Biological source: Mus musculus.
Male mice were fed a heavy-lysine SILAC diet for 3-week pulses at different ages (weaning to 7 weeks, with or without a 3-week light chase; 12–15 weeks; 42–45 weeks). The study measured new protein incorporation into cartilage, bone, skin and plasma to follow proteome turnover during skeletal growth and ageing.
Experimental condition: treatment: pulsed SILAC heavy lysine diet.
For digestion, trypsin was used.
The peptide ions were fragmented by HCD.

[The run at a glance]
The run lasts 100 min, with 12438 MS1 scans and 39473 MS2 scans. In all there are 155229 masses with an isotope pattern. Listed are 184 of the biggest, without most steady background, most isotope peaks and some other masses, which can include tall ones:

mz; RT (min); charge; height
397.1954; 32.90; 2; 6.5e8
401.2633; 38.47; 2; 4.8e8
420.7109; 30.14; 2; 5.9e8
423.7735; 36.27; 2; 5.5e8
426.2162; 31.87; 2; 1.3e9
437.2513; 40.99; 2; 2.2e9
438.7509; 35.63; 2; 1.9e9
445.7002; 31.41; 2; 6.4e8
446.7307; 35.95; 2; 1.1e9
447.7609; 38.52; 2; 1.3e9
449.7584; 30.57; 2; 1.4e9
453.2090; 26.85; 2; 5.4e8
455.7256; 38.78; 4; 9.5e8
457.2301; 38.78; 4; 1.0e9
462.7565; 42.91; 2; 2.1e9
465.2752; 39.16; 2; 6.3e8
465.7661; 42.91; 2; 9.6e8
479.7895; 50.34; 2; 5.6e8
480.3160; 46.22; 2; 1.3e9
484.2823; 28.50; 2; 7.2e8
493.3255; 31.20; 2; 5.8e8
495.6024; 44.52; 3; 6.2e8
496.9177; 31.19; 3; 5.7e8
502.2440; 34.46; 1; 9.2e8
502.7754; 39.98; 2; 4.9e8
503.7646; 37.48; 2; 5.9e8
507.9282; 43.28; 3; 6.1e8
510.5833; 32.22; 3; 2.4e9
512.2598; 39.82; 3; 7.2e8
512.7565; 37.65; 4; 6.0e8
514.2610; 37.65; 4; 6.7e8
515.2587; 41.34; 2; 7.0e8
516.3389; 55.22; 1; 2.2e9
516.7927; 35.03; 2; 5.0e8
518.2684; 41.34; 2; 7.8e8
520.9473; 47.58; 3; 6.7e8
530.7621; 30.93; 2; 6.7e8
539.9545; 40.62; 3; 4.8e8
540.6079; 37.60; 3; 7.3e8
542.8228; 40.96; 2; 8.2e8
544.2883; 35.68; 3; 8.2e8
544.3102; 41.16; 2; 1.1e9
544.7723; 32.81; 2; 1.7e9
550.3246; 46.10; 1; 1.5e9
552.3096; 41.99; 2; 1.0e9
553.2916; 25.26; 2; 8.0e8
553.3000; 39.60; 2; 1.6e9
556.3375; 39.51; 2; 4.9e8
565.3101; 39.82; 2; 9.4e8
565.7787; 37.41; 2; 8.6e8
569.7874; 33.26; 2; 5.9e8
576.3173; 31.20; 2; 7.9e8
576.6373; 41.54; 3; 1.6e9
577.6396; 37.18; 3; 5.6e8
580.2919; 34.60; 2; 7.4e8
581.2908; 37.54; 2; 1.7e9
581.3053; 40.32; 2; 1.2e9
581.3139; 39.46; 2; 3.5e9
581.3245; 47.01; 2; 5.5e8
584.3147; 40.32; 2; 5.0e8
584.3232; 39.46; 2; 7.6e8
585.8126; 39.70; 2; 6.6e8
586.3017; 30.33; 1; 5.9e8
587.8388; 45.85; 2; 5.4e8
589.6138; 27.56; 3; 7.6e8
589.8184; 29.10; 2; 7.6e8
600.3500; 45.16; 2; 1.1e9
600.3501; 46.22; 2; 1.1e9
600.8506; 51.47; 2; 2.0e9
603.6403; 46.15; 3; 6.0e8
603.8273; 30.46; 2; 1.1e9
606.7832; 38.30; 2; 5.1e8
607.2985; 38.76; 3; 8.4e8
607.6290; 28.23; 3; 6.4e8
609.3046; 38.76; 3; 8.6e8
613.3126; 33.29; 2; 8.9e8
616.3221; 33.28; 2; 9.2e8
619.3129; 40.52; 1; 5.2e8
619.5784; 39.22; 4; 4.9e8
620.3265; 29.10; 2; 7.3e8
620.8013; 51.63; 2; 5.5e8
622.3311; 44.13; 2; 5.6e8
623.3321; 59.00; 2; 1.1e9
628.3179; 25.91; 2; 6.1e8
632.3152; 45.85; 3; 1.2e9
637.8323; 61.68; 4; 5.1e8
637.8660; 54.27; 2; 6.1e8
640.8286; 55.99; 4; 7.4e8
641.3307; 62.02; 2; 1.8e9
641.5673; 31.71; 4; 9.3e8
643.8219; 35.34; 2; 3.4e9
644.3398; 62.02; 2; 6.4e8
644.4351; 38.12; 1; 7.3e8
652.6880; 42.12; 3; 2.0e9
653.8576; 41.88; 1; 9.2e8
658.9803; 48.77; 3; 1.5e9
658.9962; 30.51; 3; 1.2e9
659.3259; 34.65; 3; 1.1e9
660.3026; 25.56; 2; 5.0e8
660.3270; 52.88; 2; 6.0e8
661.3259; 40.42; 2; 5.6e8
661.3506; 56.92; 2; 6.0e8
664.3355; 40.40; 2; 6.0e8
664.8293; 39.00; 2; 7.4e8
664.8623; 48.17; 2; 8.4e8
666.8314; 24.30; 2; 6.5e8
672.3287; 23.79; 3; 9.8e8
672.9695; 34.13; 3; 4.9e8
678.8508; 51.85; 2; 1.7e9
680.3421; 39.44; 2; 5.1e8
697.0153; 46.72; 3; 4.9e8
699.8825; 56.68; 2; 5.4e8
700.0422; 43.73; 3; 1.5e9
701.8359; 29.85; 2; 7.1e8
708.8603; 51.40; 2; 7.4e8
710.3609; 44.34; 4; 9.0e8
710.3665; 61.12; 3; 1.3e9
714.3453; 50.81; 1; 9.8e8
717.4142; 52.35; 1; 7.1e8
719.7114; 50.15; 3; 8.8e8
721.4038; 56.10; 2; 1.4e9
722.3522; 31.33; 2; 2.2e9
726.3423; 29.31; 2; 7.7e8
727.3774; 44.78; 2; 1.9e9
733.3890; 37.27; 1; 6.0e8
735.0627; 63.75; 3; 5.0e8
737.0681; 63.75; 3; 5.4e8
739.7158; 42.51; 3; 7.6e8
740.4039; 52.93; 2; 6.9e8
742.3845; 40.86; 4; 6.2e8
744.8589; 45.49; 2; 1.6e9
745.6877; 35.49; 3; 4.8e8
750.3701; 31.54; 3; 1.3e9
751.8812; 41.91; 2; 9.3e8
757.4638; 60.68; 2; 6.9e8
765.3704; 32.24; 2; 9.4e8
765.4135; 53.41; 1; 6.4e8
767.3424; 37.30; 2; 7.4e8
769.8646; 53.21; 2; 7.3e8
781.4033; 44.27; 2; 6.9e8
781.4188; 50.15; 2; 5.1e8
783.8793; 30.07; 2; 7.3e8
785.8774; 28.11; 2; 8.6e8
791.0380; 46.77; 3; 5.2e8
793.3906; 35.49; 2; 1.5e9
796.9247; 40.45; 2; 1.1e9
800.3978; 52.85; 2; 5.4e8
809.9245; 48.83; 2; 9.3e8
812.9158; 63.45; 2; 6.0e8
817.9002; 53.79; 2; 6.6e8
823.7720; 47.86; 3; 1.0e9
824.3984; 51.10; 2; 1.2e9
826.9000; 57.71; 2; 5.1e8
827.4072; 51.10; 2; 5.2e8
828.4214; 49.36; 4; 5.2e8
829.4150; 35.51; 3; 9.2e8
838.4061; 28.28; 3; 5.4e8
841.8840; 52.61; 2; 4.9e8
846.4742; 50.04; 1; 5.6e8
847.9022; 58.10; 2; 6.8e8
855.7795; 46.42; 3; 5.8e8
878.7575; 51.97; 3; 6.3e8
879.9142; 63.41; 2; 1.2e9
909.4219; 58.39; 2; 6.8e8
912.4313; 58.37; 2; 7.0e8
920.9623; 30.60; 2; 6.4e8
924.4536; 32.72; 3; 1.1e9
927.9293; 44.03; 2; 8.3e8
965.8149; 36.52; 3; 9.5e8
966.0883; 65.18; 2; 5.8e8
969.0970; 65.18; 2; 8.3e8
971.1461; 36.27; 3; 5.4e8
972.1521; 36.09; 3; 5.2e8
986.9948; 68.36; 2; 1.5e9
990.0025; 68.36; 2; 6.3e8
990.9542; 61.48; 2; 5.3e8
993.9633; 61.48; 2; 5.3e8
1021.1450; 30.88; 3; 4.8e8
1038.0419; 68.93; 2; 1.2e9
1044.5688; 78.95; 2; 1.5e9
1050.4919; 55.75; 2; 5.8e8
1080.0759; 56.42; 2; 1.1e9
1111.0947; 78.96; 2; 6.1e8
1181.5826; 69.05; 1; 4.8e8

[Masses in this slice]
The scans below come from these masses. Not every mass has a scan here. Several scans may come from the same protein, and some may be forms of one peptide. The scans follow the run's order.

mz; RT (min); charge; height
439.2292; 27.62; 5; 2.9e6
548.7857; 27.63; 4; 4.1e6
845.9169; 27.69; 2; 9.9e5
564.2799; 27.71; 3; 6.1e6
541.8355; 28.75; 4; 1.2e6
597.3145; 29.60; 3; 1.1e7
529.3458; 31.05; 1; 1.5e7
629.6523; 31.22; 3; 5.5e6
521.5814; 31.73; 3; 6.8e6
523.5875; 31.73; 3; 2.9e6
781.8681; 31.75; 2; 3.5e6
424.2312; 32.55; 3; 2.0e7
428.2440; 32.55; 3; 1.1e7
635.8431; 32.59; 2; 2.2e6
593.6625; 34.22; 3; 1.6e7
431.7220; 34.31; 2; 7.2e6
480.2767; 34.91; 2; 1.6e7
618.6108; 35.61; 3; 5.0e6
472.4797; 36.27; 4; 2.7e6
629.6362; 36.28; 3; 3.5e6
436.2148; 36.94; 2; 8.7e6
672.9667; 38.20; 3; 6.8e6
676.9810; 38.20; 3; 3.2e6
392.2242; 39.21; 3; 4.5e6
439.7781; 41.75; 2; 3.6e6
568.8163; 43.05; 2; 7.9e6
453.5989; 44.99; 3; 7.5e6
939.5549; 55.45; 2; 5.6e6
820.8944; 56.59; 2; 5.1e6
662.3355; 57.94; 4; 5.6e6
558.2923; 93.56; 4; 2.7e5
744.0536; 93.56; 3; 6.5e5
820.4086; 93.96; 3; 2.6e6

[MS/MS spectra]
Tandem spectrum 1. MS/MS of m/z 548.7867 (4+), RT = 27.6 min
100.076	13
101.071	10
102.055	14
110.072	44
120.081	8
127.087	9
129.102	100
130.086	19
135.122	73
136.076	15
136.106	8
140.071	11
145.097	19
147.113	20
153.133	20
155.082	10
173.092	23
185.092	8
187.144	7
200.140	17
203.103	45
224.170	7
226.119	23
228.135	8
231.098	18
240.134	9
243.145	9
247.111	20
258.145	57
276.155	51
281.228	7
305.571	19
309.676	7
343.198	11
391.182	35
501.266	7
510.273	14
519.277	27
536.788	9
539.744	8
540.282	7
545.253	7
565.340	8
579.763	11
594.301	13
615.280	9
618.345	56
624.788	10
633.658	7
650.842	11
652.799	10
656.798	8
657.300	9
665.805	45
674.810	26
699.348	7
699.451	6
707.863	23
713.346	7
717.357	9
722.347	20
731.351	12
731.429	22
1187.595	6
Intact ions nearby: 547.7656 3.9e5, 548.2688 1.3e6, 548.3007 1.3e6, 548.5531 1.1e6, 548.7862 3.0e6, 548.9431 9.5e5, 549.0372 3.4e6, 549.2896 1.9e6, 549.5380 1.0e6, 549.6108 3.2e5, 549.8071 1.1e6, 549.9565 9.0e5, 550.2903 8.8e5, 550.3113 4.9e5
Peaks accounted for: 102.06 -> E immonium, 110.07 -> H immonium, 129.10 -> y1-H2O, 130.09 -> y1-NH3, 136.08 -> Y immonium, 145.10 -> a2, 147.11 -> y1, 155.08 -> b2-H2O, 173.09 -> b2, 243.15 -> NK internal, 258.15 -> y2-H2O, 276.16 -> y2, 309.68 -> y5²⁺, 343.20 -> VKD internal, 391.18 -> y3, 501.27 -> y4-H2O, 519.28 -> y4, 545.25 -> b10²⁺, 579.76 -> b11-H2O²⁺, 615.28 -> b12-H2O²⁺, 618.35 -> y5, 665.81 -> b13-H2O²⁺, 674.81 -> b13²⁺, 722.35 -> b14-H2O²⁺, 731.35 -> b14²⁺, 731.43 -> y6
Likeliest peptide: ATNKYGTDHTSATLIVKDEK
Chance of being right: 90%

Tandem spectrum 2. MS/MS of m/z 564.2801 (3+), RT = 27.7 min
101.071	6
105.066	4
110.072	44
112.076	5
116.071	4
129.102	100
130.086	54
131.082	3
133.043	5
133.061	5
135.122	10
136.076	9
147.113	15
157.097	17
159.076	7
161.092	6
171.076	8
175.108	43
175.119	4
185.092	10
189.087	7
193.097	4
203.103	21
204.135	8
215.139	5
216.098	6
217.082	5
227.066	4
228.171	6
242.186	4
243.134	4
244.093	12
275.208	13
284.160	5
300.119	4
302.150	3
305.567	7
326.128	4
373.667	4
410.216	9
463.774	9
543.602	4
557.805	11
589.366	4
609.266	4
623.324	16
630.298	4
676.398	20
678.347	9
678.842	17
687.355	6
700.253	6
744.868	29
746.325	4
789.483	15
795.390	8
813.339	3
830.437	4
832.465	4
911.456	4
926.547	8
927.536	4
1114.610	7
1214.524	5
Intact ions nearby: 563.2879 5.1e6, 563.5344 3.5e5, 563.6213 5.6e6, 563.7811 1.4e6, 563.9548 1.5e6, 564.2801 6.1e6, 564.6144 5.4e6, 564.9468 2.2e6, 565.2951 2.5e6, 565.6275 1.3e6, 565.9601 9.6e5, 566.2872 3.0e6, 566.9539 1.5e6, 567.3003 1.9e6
Peaks accounted for: 101.07 -> Q immonium, 110.07 -> H immonium, 129.10 -> y1-H2O, 130.09 -> y1-NH3, 147.11 -> y1, 175.11 -> a2, 185.09 -> b2-H2O, 189.09 -> TD-CO internal, 203.10 -> b2, 216.10 -> SQ internal, 217.08 -> TD internal, 228.17 -> VK internal, 244.09 -> DQ internal, 275.21 -> y2, 300.12 -> b3-H2O, 326.13 -> GMH internal, 463.77 -> y8²⁺, 557.81 -> y10²⁺, 589.37 -> y5, 623.32 -> y11²⁺, 676.40 -> y6, 678.35 -> y12-H2O²⁺, 678.84 -> y12-NH3²⁺, 687.36 -> y12²⁺, 744.87 -> y13²⁺, 789.48 -> y7, 795.39 -> y14²⁺, 926.55 -> y8, 1114.61 -> y10
Likeliest peptide: TTDQMGMHISSQVKK
Chance of being right: 99%

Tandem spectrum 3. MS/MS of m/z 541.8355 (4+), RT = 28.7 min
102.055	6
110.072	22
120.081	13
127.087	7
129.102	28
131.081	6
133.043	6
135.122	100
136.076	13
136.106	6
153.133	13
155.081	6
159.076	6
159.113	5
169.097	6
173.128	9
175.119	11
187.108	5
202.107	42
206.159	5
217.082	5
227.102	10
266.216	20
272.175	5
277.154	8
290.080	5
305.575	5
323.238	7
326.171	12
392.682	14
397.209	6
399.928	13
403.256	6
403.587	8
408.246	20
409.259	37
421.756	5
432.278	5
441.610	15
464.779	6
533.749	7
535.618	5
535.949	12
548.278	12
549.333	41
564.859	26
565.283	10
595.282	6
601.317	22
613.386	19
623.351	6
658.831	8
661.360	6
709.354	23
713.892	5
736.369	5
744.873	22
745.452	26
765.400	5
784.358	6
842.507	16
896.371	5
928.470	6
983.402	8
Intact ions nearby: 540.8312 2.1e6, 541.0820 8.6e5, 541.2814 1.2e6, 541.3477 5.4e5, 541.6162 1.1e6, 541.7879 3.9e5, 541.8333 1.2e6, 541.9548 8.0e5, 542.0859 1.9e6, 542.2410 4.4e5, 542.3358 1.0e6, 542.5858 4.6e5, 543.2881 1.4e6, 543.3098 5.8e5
Peaks accounted for: 102.06 -> E immonium, 135.12 -> y1-H2O, 136.11 -> y1-NH3, 153.13 -> y1, 206.16 -> y2-H2O, 323.24 -> y3, 326.17 -> VPE internal, 397.21 -> PEVA internal, 409.26 -> b11³⁺, 421.76 -> y8²⁺, 441.61 -> b12³⁺, 549.33 -> y5, 564.86 -> b10²⁺, 613.39 -> b11²⁺, 745.45 -> y7, 842.51 -> y8
Likeliest peptide: K(+6)VVTK(+6)PK(+6)EEAPPPPVPEVAK(+6)
Chance of being right: 90%

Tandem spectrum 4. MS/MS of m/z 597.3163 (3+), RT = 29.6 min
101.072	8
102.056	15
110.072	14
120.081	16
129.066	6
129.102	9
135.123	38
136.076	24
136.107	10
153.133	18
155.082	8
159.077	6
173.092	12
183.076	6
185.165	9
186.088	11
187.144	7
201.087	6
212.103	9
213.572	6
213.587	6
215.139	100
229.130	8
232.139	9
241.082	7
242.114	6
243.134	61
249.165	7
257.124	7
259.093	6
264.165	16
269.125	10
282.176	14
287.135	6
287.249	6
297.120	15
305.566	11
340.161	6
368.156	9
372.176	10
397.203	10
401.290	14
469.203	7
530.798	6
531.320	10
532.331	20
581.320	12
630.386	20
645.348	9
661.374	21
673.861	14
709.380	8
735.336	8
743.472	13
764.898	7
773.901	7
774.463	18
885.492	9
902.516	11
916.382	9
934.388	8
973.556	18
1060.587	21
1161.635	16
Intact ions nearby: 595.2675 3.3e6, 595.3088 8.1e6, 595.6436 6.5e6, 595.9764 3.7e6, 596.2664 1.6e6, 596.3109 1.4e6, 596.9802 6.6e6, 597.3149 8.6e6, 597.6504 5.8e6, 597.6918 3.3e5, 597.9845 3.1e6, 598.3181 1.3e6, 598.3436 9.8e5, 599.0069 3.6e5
Peaks accounted for: 102.06 -> E immonium, 110.07 -> H immonium, 135.12 -> y1-H2O, 136.08 -> Y immonium, 136.11 -> y1-NH3, 153.13 -> y1, 264.17 -> y2-H2O, 282.18 -> y2, 397.20 -> y3, 531.32 -> y4, 630.39 -> y5, 743.47 -> y6, 916.38 -> b9-H2O, 934.39 -> b9
Likeliest peptide: YGTDHTSATLIVK(+6)DEK(+6)
Chance of being right: 90%

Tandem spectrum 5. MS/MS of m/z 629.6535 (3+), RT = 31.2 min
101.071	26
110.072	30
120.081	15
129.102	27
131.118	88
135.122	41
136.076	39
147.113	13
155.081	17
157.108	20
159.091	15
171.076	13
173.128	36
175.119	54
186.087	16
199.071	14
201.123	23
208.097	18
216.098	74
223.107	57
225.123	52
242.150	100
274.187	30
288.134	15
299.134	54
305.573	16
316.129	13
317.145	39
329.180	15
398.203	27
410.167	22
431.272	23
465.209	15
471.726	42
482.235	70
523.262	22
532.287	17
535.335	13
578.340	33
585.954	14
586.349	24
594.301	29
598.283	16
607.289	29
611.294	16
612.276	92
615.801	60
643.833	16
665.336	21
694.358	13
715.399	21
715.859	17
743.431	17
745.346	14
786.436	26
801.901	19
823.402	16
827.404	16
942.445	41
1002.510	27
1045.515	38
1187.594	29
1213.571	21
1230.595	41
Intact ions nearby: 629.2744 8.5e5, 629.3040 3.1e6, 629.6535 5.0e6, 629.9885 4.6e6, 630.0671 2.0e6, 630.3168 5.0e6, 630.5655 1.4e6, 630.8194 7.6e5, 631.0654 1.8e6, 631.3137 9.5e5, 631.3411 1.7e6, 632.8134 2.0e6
Peaks accounted for: 101.07 -> Q immonium, 110.07 -> H immonium, 120.08 -> F immonium, 157.11 -> y1-H2O, 175.12 -> y1, 225.12 -> b2-NH3, 242.15 -> b2, 274.19 -> y2, 299.13 -> SQT-H2O internal, 317.15 -> SQT internal, 329.18 -> b3, 431.27 -> y3, 523.26 -> y9²⁺, 578.34 -> y4, 607.29 -> y11-NH3²⁺, 615.80 -> y11²⁺, 665.34 -> y12²⁺, 715.40 -> y5, 715.86 -> y13²⁺, 786.44 -> y6, 823.40 -> y15²⁺, 1045.52 -> y9, 1213.57 -> y11-NH3, 1230.60 -> y11
Likeliest peptide: IQSQTVGQGSDAHFR(cit)VR
Chance of being right: 90%

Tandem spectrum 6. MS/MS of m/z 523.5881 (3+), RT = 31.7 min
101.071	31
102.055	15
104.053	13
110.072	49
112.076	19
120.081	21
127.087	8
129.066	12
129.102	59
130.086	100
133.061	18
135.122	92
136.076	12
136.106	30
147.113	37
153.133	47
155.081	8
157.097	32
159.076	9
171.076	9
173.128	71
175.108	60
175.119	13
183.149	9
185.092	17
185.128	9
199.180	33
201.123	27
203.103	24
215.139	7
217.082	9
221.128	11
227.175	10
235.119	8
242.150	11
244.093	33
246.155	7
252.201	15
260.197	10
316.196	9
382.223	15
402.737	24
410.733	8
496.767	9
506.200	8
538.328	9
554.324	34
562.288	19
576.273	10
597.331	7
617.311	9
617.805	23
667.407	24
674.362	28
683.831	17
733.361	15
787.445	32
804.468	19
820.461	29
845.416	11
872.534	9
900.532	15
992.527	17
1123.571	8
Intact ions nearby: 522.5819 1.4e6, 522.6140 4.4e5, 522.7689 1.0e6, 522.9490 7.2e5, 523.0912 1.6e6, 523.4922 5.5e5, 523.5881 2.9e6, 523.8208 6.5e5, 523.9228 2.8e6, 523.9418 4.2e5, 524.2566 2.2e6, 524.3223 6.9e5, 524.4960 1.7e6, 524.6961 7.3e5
Compared with scan 2, this peptide measures about 122.08 Da lighter. Recurring here: that scan's b2. Shifted by that mass, divided by the ion's charge: scan 2's y2 to 153.13 (y1 here), y6 to 554.32 (y5 here), y7 to 667.41 (y6 here), y8 to 804.47 (y7 here), y8²⁺ to 402.74 (y7²⁺ here).
Peaks accounted for: 101.07 -> Q immonium, 104.05 -> M immonium, 110.07 -> H immonium, 135.12 -> y1-H2O, 136.11 -> y1-NH3, 153.13 -> y1, 175.11 -> a2, 185.09 -> b2-H2O, 203.10 -> b2, 252.20 -> y2, 402.74 -> y7²⁺, 496.77 -> y9²⁺, 554.32 -> y5, 562.29 -> y10²⁺, 617.31 -> y11-H2O²⁺, 617.81 -> y11-NH3²⁺, 667.41 -> y6, 683.83 -> y12²⁺, 787.45 -> y7-NH3, 804.47 -> y7, 992.53 -> y9, 1123.57 -> y10
Likeliest peptide: TTDQMGMHISSQVK(+6)
Chance of being right: 99%

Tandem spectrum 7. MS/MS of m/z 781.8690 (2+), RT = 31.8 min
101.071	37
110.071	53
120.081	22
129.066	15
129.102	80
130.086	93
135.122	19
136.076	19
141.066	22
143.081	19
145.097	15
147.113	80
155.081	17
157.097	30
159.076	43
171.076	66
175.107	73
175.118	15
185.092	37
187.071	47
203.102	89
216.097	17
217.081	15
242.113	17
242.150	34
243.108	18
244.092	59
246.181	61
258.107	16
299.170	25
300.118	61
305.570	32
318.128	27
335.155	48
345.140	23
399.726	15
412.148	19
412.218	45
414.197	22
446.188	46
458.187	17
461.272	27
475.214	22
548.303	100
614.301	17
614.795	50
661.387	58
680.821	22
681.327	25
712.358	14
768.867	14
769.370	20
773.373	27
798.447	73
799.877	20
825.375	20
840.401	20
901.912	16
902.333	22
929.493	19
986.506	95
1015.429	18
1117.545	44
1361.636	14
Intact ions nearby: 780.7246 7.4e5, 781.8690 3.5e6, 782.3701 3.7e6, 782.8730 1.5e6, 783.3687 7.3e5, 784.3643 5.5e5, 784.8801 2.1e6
Compared with scan 6, this peptide measures about 6.02 Da lighter. The peaks in common include scan 6's b2. Moved by the same mass: that scan's y1 to 147.11, y2 to 246.18, y5 to 548.30, y6 to 661.39, y7 to 798.45.
Peaks accounted for: 101.07 -> Q immonium, 110.07 -> H immonium, 129.10 -> y1-H2O, 130.09 -> y1-NH3, 147.11 -> y1, 175.11 -> a2, 185.09 -> b2-H2O, 203.10 -> b2, 216.10 -> SQ internal, 217.08 -> TD internal, 244.09 -> DQ internal, 246.18 -> y2, 300.12 -> b3-H2O, 318.13 -> b3, 345.14 -> TDQ internal, 399.73 -> y7²⁺, 446.19 -> b4, 461.27 -> y4, 548.30 -> y5, 614.30 -> y11-H2O²⁺, 614.80 -> y11-NH3²⁺, 661.39 -> y6, 680.82 -> y12²⁺, 681.33 -> y12²⁺ isotope, 798.45 -> y7, 929.49 -> y8, 986.51 -> y9, 1015.43 -> b9, 1117.55 -> y10
Likeliest peptide: TTDQMGMHISSQVK
Chance of being right: 99%

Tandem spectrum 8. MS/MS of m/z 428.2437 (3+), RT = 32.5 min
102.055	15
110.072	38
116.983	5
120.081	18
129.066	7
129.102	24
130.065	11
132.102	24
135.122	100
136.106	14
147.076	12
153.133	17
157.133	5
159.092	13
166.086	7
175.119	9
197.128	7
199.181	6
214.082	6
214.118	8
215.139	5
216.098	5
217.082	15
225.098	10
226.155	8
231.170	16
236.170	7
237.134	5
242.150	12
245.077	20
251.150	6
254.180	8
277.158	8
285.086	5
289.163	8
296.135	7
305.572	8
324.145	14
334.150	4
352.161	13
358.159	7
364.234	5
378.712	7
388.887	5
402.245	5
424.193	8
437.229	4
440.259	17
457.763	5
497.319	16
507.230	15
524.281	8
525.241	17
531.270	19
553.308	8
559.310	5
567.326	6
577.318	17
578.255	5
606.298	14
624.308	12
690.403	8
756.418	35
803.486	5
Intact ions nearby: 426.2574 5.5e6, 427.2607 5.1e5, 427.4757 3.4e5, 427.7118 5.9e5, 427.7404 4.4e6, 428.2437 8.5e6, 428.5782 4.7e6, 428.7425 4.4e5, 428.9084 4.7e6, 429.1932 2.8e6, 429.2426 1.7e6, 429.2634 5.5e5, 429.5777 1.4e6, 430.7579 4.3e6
Peaks accounted for: 102.06 -> E immonium, 110.07 -> H immonium, 135.12 -> y1-H2O, 136.11 -> y1-NH3, 153.13 -> y1, 159.09 -> W immonium, 236.17 -> b2, 254.18 -> y2, 289.16 -> y4²⁺, 358.16 -> DEL internal, 364.23 -> LLH internal, 402.25 -> y6²⁺, 437.23 -> LHW internal, 440.26 -> y3, 457.76 -> y7-H2O²⁺, 524.28 -> y8²⁺, 559.31 -> y4-H2O, 577.32 -> y4, 690.40 -> y5, 803.49 -> y6
Likeliest peptide: TK(+6)DELLHWTK(+6)
Chance of being right: 99%

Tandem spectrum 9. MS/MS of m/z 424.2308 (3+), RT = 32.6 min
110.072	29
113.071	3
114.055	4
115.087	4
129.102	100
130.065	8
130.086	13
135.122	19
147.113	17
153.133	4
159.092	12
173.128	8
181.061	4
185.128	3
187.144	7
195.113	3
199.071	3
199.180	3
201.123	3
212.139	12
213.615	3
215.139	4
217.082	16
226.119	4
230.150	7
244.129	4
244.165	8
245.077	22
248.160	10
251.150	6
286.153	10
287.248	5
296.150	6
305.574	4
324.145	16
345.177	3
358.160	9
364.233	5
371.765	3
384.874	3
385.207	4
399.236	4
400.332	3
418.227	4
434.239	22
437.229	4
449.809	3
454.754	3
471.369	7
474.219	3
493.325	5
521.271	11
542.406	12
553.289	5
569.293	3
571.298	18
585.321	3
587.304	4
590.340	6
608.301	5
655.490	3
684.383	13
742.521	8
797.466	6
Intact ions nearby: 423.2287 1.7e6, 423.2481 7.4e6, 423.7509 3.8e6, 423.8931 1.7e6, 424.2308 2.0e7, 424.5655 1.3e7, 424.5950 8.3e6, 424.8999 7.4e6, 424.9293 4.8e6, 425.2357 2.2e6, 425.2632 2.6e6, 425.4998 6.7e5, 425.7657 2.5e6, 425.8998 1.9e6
Peaks accounted for: 110.07 -> H immonium, 129.10 -> y1-H2O, 130.09 -> y1-NH3, 147.11 -> y1, 159.09 -> W immonium, 212.14 -> b2-H2O, 230.15 -> b2, 248.16 -> y2, 286.15 -> y4²⁺, 345.18 -> b3, 358.16 -> DEL internal, 364.23 -> LLH internal, 399.24 -> y6²⁺, 418.23 -> parent-H2O³⁺, 434.24 -> y3, 437.23 -> LHW internal, 454.75 -> y7-H2O²⁺, 474.22 -> b4, 521.27 -> y8²⁺, 553.29 -> y4-H2O, 569.29 -> b5-H2O, 571.30 -> y4, 585.32 -> y9²⁺, 587.30 -> b5, 684.38 -> y5, 797.47 -> y6
Likeliest peptide: TKDELLHWTK
Chance of being right: 99%

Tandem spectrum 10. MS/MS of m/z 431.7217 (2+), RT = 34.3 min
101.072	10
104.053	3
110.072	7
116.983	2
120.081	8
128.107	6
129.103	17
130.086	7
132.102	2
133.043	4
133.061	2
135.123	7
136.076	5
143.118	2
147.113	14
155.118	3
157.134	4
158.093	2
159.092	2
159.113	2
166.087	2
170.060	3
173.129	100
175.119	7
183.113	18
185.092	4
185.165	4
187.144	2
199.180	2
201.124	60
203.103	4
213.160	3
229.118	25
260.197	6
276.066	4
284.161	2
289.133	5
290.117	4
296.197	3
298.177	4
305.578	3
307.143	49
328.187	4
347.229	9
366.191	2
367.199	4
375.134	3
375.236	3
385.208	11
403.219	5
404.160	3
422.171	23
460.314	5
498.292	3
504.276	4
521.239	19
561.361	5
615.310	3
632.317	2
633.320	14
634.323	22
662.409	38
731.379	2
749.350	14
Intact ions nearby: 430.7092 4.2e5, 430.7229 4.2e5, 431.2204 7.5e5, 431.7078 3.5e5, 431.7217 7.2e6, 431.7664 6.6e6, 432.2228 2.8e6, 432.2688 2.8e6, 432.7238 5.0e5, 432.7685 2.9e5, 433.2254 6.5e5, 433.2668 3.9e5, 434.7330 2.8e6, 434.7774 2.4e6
Peaks accounted for: 129.10 -> y1-H2O, 130.09 -> y1-NH3, 133.04 -> C(cam) immonium, 147.11 -> y1, 201.12 -> a2, 229.12 -> b2, 289.13 -> y2-H2O, 290.12 -> y2-NH3, 307.14 -> y2, 328.19 -> DIV internal, 375.13 -> VDC(cam) internal, 404.16 -> y3-H2O, 422.17 -> y3, 521.24 -> y4, 634.32 -> y5, 749.35 -> y6
Likeliest peptide: LDIVDC(cam)K
Chance of being right: 99%

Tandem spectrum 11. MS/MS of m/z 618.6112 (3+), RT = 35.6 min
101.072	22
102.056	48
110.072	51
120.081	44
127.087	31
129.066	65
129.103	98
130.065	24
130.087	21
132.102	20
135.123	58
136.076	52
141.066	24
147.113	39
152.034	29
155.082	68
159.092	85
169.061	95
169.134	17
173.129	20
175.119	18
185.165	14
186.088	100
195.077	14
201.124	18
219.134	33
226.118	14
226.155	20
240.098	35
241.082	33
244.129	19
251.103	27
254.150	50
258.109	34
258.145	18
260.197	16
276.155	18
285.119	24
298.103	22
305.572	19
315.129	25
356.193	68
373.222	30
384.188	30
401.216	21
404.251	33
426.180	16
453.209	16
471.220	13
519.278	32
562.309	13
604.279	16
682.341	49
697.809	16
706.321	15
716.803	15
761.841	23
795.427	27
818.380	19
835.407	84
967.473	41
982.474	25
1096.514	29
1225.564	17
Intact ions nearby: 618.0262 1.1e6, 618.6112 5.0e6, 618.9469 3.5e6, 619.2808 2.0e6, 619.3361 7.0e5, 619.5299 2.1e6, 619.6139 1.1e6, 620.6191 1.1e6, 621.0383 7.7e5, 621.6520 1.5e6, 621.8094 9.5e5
Peaks accounted for: 101.07 -> Q immonium, 102.06 -> E immonium, 129.10 -> y1-H2O, 130.09 -> y1-NH3, 136.08 -> Y immonium, 147.11 -> y1, 159.09 -> W immonium, 169.06 -> b2-NH3, 186.09 -> b2, 258.15 -> y2-H2O, 276.16 -> y2, 298.10 -> b3-NH3, 315.13 -> b3, 404.25 -> y3, 519.28 -> y4, 604.28 -> y10-H2O²⁺, 682.34 -> y5, 697.81 -> y11-NH3²⁺, 706.32 -> y11²⁺, 761.84 -> y12-NH3²⁺, 795.43 -> y6, 967.47 -> y8, 1096.51 -> y9, 1225.56 -> y10
Likeliest peptide: GQEQWEEGDLYDKEK
Chance of being right: 99%

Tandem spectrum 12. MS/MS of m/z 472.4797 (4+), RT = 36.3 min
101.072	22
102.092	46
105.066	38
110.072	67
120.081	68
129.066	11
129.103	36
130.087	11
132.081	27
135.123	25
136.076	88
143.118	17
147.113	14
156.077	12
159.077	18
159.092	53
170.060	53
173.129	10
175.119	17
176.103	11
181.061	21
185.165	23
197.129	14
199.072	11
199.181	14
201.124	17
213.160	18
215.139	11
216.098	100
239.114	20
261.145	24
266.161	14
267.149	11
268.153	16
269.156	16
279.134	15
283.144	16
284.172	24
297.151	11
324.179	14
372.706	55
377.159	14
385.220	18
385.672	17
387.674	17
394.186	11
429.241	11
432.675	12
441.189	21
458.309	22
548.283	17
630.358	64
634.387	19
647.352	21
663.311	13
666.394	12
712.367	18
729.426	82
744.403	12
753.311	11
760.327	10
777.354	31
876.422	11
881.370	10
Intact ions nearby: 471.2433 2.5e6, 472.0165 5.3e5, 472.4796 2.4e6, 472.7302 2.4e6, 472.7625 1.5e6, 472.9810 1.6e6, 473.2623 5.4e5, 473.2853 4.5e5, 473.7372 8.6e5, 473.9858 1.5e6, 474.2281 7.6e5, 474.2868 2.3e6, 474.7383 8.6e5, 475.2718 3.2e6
Peaks accounted for: 101.07 -> Q immonium, 110.07 -> H immonium, 120.08 -> F immonium, 129.10 -> y1-H2O, 130.09 -> y1-NH3, 136.08 -> Y immonium, 147.11 -> y1, 159.09 -> W immonium, 266.16 -> y2-H2O, 284.17 -> y2, 377.16 -> b6-NH3²⁺, 385.22 -> y3, 385.67 -> b6²⁺, 441.19 -> b7-NH3²⁺, 548.28 -> y4, 663.31 -> y5, 753.31 -> b6-NH3, 760.33 -> y6-NH3, 777.35 -> y6, 876.42 -> y7, 881.37 -> b7-NH3
Likeliest peptide: WFHNGQQIVNDYTHK
Chance of being right: 99%

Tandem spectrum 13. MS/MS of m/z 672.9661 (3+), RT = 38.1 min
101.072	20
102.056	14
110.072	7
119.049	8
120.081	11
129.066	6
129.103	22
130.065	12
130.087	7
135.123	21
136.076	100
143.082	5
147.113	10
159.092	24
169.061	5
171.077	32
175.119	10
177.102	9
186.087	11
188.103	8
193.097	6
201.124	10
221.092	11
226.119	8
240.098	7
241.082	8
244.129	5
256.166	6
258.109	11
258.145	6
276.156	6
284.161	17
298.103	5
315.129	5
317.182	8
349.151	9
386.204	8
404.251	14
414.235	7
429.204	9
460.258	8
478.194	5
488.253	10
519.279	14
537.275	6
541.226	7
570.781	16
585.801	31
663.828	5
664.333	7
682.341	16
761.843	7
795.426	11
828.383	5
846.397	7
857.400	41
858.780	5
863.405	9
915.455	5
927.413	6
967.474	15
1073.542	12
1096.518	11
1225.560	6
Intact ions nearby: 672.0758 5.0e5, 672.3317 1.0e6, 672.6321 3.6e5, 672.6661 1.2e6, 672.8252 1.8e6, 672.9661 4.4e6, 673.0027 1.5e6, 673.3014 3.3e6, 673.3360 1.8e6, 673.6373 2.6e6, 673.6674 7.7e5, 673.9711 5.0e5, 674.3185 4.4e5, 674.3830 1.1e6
Compared with scan 11, the neutral mass is about 163.06 Da heavier. Recurring here: scan 11's y2, y3, y4, y5, y6, y8, y9 and y10. Shifted by that mass: that scan's b2 to 349.15 (b3 here), b3 to 478.19 (b4 here).
Peaks accounted for: 101.07 -> Q immonium, 102.06 -> E immonium, 129.10 -> y1-H2O, 130.09 -> y1-NH3, 136.08 -> Y immonium, 147.11 -> y1, 159.09 -> W immonium, 193.10 -> a2, 221.09 -> b2, 258.15 -> y2-H2O, 276.16 -> y2, 315.13 -> GQE internal, 349.15 -> b3, 404.25 -> y3, 478.19 -> b4, 519.28 -> y4, 664.33 -> y5-H2O, 682.34 -> y5, 761.84 -> y12-NH3²⁺, 795.43 -> y6, 927.41 -> y15²⁺, 967.47 -> y8, 1096.52 -> y9, 1225.56 -> y10
Likeliest peptide: YGQEQWEEGDLYDKEK
Chance of being right: 99%

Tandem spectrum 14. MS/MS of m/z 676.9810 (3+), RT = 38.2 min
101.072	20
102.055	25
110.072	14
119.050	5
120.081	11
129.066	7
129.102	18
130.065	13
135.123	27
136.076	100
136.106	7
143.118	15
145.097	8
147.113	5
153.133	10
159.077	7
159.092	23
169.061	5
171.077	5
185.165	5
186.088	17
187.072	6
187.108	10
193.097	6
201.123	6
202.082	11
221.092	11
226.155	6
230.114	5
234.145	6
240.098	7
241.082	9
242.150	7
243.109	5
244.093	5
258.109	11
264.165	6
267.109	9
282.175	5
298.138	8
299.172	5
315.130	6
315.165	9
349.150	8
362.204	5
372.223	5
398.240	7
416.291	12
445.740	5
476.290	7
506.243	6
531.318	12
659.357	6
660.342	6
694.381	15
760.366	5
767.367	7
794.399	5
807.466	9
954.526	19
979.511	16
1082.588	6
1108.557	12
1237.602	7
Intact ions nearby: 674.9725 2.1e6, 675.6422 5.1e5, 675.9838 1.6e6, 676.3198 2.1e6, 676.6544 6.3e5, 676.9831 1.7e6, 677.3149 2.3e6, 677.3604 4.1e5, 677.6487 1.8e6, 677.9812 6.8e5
Relative to scan 13, this peptide measures about 12.04 Da heavier. The peaks in common include that scan's b2 and b3. Moved by the same mass: scan 13's y3 to 416.29, y4 to 531.32, y5 to 694.38, y6 to 807.47, y8 to 979.51.
Peaks accounted for: 101.07 -> Q immonium, 102.06 -> E immonium, 135.12 -> y1-H2O, 136.08 -> Y immonium, 136.11 -> y1-NH3, 153.13 -> y1, 159.09 -> W immonium, 193.10 -> a2, 221.09 -> b2, 264.17 -> y2-H2O, 282.18 -> y2, 315.13 -> GQE internal, 349.15 -> b3, 416.29 -> y3, 531.32 -> y4, 694.38 -> y5, 767.37 -> y12-H2O²⁺, 807.47 -> y6, 979.51 -> y8, 1108.56 -> y9, 1237.60 -> y10
Likeliest peptide: YGQEQWEEGDLYDK(+6)EK(+6)
Chance of being right: 99%

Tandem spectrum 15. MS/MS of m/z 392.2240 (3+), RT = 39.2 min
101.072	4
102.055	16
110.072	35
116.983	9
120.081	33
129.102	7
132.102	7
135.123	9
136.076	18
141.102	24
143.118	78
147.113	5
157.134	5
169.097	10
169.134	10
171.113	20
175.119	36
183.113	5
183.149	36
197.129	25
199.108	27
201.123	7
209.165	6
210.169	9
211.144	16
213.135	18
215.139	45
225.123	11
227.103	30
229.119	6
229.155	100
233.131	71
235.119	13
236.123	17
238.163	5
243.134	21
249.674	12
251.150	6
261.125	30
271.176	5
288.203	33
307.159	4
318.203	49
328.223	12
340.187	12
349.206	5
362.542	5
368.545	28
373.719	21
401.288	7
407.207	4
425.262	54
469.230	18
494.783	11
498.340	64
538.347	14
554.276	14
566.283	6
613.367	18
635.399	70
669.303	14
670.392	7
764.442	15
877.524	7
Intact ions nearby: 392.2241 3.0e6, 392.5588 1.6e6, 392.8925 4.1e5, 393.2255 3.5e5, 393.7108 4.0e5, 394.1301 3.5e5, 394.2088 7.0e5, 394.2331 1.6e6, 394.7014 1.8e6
Peaks accounted for: 102.06 -> E immonium, 110.07 -> H immonium, 141.10 -> a2, 169.10 -> b2, 175.12 -> y1, 213.14 -> y3²⁺, 271.18 -> y2-NH3, 288.20 -> y2, 318.20 -> y5²⁺, 340.19 -> PEL internal, 368.55 -> y9³⁺, 373.72 -> y6-H2O²⁺, 425.26 -> y3, 469.23 -> PELE internal, 494.78 -> y8-H2O²⁺, 538.35 -> y4, 566.28 -> PELEP internal, 635.40 -> y5, 764.44 -> y6, 877.52 -> y7
Likeliest peptide: APELEPLHLR
Chance of being right: 99%

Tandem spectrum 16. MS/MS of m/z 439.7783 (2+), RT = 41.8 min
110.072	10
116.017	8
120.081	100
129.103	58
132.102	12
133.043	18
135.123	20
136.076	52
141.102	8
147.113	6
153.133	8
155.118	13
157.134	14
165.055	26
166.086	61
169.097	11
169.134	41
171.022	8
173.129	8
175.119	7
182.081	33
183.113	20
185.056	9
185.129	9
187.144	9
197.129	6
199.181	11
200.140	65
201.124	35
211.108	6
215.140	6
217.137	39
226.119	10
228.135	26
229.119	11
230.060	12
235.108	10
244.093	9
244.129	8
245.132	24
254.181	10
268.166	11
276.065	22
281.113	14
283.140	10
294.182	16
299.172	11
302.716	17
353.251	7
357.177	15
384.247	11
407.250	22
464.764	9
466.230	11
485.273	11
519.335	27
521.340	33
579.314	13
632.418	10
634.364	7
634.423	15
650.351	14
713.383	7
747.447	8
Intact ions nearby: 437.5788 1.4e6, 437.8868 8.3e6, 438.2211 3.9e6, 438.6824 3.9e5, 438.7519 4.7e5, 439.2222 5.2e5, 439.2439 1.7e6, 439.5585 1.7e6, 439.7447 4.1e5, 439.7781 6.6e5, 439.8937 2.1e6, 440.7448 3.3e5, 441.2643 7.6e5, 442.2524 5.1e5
Peaks accounted for: 135.12 -> y1-H2O, 153.13 -> y1, 217.14 -> a2, 245.13 -> b2, 254.18 -> y2, 353.25 -> y3, 521.34 -> y5, 634.42 -> y6, 747.45 -> y7-H2O
Likeliest peptide: LMIPAVTK(+6)
Chance of being right: 75%
Runners-up: another sequence or form (25%)

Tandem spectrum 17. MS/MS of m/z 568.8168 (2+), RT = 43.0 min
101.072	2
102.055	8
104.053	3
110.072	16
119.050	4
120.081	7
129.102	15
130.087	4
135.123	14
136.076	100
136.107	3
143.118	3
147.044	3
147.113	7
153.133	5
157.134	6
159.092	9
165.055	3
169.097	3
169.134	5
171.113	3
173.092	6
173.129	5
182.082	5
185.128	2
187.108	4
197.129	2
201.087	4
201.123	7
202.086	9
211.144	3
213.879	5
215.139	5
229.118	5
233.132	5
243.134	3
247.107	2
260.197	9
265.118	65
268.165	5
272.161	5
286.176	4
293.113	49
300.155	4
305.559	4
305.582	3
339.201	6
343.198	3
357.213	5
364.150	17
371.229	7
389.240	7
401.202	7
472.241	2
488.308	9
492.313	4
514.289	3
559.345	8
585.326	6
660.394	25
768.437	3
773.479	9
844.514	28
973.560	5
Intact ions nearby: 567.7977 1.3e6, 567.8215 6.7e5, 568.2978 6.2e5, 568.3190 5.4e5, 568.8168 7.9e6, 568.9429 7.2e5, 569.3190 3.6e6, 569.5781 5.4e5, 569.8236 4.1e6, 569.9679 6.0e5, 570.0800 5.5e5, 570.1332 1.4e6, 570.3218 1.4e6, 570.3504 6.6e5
Peaks accounted for: 102.06 -> E immonium, 129.10 -> y1-H2O, 130.09 -> y1-NH3, 136.08 -> Y immonium, 143.12 -> AV-CO internal, 147.11 -> y1, 157.13 -> AI-CO internal, 171.11 -> AV internal, 173.09 -> TA internal, 185.13 -> AI internal, 197.13 -> IT-H2O internal, 201.09 -> EA internal, 201.12 -> VE-CO internal, 215.14 -> IT internal, 229.12 -> VE internal, 243.13 -> EL internal, 260.20 -> y2, 265.12 -> a2, 268.17 -> AIT-H2O internal, 272.16 -> TAV internal, 286.18 -> AIT internal, 293.11 -> b2, 300.16 -> AVE internal, 357.21 -> AITA internal, 364.15 -> b3, 371.23 -> y3-H2O, 389.24 -> y3, 401.20 -> TAVE internal, 488.31 -> y4, 559.35 -> y5, 660.39 -> y6, 773.48 -> y7, 844.51 -> y8, 973.56 -> y9
Likeliest peptide: YEAITAVELK
Chance of being right: 99%

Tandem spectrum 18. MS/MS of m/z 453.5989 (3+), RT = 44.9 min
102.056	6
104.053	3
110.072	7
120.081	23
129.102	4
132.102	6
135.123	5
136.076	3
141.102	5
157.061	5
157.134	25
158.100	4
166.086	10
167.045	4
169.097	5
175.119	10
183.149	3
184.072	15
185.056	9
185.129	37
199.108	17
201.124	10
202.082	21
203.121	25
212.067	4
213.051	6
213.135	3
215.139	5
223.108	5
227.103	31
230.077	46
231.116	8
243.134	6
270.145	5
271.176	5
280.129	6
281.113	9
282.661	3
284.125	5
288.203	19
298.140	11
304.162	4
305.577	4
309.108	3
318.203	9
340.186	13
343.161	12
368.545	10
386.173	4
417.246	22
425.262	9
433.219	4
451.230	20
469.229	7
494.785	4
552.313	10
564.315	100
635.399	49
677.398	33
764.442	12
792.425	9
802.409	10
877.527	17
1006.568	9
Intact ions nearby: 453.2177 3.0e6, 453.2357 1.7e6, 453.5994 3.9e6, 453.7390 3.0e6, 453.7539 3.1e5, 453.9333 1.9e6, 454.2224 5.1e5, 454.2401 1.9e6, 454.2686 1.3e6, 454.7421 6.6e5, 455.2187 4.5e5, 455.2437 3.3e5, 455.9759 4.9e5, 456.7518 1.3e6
Against scan 15, this peptide measures about 184.12 Da heavier. Recurring here: that scan's y2, y3, y3²⁺, y5, y5²⁺, y6, y7 and y9³⁺.
Peaks accounted for: 102.06 -> E immonium, 110.07 -> H immonium, 157.13 -> a2, 175.12 -> y1, 185.13 -> b2, 213.14 -> y3²⁺, 271.18 -> y2-NH3, 280.13 -> APE-H2O internal, 288.20 -> y2, 298.14 -> APE internal, 318.20 -> y5²⁺, 340.19 -> PEL internal, 368.55 -> y9³⁺, 425.26 -> y3, 469.23 -> PELE internal, 494.79 -> y8-H2O²⁺, 552.31 -> y9²⁺, 635.40 -> y5, 764.44 -> y6, 877.53 -> y7, 1006.57 -> y8
Likeliest peptide: IAAPELEPLHLR
Chance of being right: 99%

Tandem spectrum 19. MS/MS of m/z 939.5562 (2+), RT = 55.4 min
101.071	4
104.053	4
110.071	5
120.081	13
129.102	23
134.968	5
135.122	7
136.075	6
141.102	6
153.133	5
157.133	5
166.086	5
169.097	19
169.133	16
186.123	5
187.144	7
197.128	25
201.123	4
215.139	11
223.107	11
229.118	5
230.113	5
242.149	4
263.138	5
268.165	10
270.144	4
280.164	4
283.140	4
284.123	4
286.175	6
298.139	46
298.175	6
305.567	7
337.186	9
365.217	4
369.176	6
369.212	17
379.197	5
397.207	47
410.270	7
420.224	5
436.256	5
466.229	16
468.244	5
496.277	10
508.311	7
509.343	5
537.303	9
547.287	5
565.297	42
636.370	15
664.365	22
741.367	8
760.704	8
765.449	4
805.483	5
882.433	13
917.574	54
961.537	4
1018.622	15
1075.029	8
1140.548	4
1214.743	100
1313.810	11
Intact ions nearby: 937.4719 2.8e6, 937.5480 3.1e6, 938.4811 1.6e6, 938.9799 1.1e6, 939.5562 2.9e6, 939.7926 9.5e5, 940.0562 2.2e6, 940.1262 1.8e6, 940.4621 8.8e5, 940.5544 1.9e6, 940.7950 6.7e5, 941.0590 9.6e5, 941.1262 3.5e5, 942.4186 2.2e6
Peaks accounted for: 135.12 -> y1-H2O, 141.10 -> PA-CO internal, 153.13 -> y1, 169.10 -> PA internal, 169.13 -> a2, 187.14 -> TL-CO internal, 197.13 -> b2, 201.12 -> VT internal, 215.14 -> TL internal, 229.12 -> EV internal, 268.17 -> b3, 280.16 -> PVT-H2O internal, 298.14 -> PAE internal, 298.18 -> PVT internal, 337.19 -> PAPA internal, 365.22 -> b4, 369.18 -> APAE internal, 397.21 -> PAEV internal, 410.27 -> y4, 436.26 -> b5, 466.23 -> PAPAE internal, 508.31 -> PPTLV internal, 509.34 -> y5, 537.30 -> a6, 547.29 -> b6-H2O, 565.30 -> b6, 636.37 -> a7, 664.37 -> b7, 917.57 -> y9, 961.54 -> b10, 1018.62 -> y10, 1214.74 -> y12, 1313.81 -> y13
Likeliest peptide: VPAPAEVPVTPPTLVSGLK(+6)
Chance of being right: 99%

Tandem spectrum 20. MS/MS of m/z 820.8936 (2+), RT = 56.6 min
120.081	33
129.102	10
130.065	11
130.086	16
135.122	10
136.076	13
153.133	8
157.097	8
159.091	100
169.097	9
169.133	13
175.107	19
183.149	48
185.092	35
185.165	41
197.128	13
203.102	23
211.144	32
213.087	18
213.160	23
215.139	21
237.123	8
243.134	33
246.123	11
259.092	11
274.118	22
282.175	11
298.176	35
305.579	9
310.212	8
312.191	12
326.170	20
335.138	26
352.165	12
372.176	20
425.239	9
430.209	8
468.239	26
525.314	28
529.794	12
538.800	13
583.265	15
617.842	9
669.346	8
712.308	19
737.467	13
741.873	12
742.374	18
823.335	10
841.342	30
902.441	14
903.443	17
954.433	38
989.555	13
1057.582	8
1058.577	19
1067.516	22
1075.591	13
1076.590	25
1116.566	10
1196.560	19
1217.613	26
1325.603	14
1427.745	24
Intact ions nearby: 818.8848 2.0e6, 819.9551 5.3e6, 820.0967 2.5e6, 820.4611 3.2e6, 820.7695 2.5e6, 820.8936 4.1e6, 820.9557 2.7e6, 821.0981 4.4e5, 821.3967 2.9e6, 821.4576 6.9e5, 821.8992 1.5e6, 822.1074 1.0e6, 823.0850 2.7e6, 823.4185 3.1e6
Peaks accounted for: 135.12 -> y1-H2O, 153.13 -> y1, 175.11 -> a2, 185.09 -> b2-H2O, 203.10 -> b2, 282.18 -> y2, 298.18 -> b3-H2O, 372.18 -> LEE internal, 468.24 -> y4, 583.27 -> y5, 669.35 -> b6-H2O, 712.31 -> y6, 823.34 -> y7-H2O, 954.43 -> y8, 1067.52 -> y9, 1196.56 -> y10, 1325.60 -> y11
Likeliest peptide: TTLEELLEEDGEEK(+6)
Chance of being right: 99%

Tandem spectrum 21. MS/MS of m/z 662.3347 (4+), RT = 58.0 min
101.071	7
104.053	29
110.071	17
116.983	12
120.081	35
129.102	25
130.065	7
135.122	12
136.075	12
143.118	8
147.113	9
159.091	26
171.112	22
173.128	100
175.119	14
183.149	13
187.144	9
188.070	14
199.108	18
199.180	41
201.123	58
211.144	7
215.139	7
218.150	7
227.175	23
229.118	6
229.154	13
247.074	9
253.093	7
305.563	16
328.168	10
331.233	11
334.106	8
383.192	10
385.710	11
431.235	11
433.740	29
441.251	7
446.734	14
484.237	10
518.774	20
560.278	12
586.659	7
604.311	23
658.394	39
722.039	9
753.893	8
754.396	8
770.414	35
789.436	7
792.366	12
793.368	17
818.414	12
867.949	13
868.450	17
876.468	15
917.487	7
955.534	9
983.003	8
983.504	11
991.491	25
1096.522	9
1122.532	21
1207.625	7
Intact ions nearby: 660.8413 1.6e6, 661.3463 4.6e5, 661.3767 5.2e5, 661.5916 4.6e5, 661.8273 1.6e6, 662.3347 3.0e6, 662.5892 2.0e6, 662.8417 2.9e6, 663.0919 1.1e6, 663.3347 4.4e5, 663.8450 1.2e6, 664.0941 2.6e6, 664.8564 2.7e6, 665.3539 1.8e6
Peaks accounted for: 104.05 -> M immonium, 110.07 -> H immonium, 159.09 -> W immonium, 171.11 -> a2, 175.12 -> y1, 199.11 -> b2, 383.19 -> PIGD internal, 385.71 -> y7²⁺, 431.24 -> y4, 484.24 -> b5, 560.28 -> y5, 604.31 -> y11²⁺, 753.89 -> y13²⁺, 754.40 -> y13²⁺ isotope, 770.41 -> y7, 818.41 -> y14²⁺, 867.95 -> y15²⁺, 868.45 -> y15²⁺ isotope, 917.49 -> y16²⁺, 955.53 -> y9, 983.00 -> y17²⁺, 983.50 -> y17²⁺ isotope, 1207.63 -> y11
Likeliest peptide: TPIGDPTMVVEWLHDGKPLEAANR
Chance of being right: 90%

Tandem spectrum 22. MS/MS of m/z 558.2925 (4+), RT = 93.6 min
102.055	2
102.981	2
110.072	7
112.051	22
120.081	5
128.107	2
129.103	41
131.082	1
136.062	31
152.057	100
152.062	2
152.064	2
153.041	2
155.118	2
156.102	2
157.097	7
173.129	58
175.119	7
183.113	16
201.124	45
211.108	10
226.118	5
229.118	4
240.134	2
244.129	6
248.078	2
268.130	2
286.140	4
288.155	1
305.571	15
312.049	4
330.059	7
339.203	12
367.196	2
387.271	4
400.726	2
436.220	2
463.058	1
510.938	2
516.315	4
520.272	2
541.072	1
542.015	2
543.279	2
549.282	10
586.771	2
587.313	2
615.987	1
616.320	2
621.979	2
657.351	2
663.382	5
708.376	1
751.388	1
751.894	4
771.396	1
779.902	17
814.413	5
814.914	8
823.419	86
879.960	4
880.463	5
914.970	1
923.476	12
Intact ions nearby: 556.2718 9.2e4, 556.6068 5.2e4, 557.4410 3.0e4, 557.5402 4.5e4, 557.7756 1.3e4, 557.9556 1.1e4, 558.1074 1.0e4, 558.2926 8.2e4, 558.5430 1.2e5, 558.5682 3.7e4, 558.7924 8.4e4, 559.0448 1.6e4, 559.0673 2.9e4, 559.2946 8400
Peaks accounted for: 102.06 -> a1, 110.07 -> H immonium, 120.08 -> F immonium, 129.10 -> VG-CO internal, 157.10 -> VG internal, 175.12 -> y1, 201.12 -> a2, 211.11 -> b2-H2O, 226.12 -> GVS-H2O internal, 229.12 -> b2, 244.13 -> GVS internal, 268.13 -> b3-H2O, 286.14 -> b3, 288.16 -> SIS internal, 367.20 -> b4-H2O, 387.27 -> y3, 400.73 -> y6²⁺, 516.32 -> y4, 520.27 -> y13³⁺, 549.28 -> y14³⁺, 615.99 -> y16³⁺, 616.32 -> y16³⁺ isotope, 657.35 -> y10²⁺, 663.38 -> y5, 751.39 -> y12²⁺, 771.40 -> y13-NH3²⁺, 779.90 -> y13²⁺, 814.41 -> y14-H2O²⁺, 814.91 -> y14-H2O²⁺ isotope, 823.42 -> y14²⁺, 879.96 -> y15²⁺, 880.46 -> y15²⁺ isotope, 914.97 -> y16-NH3²⁺, 923.48 -> y16²⁺
Likeliest peptide: EVGVSISGSTVREEHFEVLR
Chance of being right: 99%

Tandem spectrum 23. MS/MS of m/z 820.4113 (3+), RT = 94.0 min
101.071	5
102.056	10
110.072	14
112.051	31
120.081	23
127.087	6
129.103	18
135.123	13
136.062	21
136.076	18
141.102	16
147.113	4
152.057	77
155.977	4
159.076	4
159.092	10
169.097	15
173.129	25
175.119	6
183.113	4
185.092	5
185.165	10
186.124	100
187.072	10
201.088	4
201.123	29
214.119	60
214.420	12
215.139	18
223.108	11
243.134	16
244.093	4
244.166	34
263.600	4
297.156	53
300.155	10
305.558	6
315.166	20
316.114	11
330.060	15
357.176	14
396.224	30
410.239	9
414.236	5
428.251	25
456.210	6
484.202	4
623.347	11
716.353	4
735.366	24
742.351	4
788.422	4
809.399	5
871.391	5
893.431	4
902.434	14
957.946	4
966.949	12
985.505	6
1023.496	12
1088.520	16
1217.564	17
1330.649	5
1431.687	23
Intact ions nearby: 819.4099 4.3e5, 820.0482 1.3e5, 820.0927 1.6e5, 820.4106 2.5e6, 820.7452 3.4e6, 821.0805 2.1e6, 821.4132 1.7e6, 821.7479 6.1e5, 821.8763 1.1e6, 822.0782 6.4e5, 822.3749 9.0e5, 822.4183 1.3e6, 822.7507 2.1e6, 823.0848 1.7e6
Peaks accounted for: 102.06 -> E immonium, 110.07 -> H immonium, 129.10 -> y1-H2O, 136.08 -> Y immonium, 147.11 -> y1, 159.08 -> EG-CO internal, 173.13 -> VT-CO internal, 183.11 -> VT-H2O internal, 185.09 -> PS internal, 186.12 -> a2, 187.07 -> EG internal, 201.12 -> VT internal, 214.12 -> b2, 215.14 -> TL internal, 243.13 -> IE internal, 244.17 -> y2, 297.16 -> b3-H2O, 300.16 -> IEG internal, 315.17 -> b3, 316.11 -> EGE internal, 396.22 -> b4-H2O, 410.24 -> y4-H2O, 414.24 -> b4, 428.25 -> y4, 716.35 -> y13²⁺, 735.37 -> y7, 809.40 -> y15²⁺, 893.43 -> y17-H2O²⁺, 902.43 -> y17²⁺, 957.95 -> y18-H2O²⁺, 966.95 -> y18²⁺, 985.51 -> y9, 1023.50 -> y19²⁺, 1088.52 -> y10, 1217.56 -> y11, 1330.65 -> y12, 1431.69 -> y13
Likeliest peptide: NVTVIEGESVTLECHISGYPSPK
Chance of being right: 99%

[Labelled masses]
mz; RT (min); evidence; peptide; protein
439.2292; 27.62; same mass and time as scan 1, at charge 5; ATNKYGTDHTSATLIVKDEK; Ttn
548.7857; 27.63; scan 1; ATNKYGTDHTSATLIVKDEK; Ttn
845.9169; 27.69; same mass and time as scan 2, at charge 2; TTDQMGMHISSQVKK; Ttn
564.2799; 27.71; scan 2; TTDQMGMHISSQVKK; Ttn
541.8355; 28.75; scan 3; K(+6)VVTK(+6)PK(+6)EEAPPPPVPEVAK(+6); a variant or close relative of Ttn
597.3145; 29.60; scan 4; YGTDHTSATLIVK(+6)DEK(+6); Ttn
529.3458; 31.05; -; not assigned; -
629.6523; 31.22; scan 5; IQSQTVGQGSDAHFR(cit)VR; Ttn
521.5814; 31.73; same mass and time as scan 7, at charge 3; TTDQMGMHISSQVK; Ttn
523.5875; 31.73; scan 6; TTDQMGMHISSQVK(+6); Ttn
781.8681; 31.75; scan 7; TTDQMGMHISSQVK; Ttn
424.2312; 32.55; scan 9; TKDELLHWTK; Ttn
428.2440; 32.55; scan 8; TK(+6)DELLHWTK(+6); Ttn
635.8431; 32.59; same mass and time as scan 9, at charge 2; TKDELLHWTK; Ttn
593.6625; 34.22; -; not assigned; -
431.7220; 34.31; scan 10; LDIVDC(cam)K; Ttn
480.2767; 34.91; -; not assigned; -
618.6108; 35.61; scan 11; GQEQWEEGDLYDKEK; Ttn
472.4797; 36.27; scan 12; WFHNGQQIVNDYTHK; Ttn
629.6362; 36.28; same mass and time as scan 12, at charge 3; WFHNGQQIVNDYTHK; Ttn
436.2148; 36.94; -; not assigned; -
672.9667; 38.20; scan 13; YGQEQWEEGDLYDKEK; Ttn
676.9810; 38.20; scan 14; YGQEQWEEGDLYDK(+6)EK(+6); Ttn
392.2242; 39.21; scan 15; APELEPLHLR; Ttn
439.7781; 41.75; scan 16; LMIPAVTK(+6) (uncertain); Ttn, if the peptide is right
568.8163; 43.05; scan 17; YEAITAVELK; Ttn
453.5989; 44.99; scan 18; IAAPELEPLHLR; Ttn
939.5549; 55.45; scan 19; VPAPAEVPVTPPTLVSGLK(+6); Ttn
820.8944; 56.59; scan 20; TTLEELLEEDGEEK(+6); Ttn
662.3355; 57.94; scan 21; TPIGDPTMVVEWLHDGKPLEAANR; Ttn
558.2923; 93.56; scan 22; EVGVSISGSTVREEHFEVLR; Ttn
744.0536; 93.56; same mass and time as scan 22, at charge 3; EVGVSISGSTVREEHFEVLR; Ttn
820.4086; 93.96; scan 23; NVTVIEGESVTLECHISGYPSPK; Ttn

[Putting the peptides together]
- Scans 1, 2, 3, 4, 5, 6, 7, 8, 9, 10, 11, 12, 13, 14, 15, 17, 18, 19, 20, 21, 22 and 23: 19 peptides of Titin (Ttn, A2ASS6) or of its close relatives. Scan 16 may belong here too.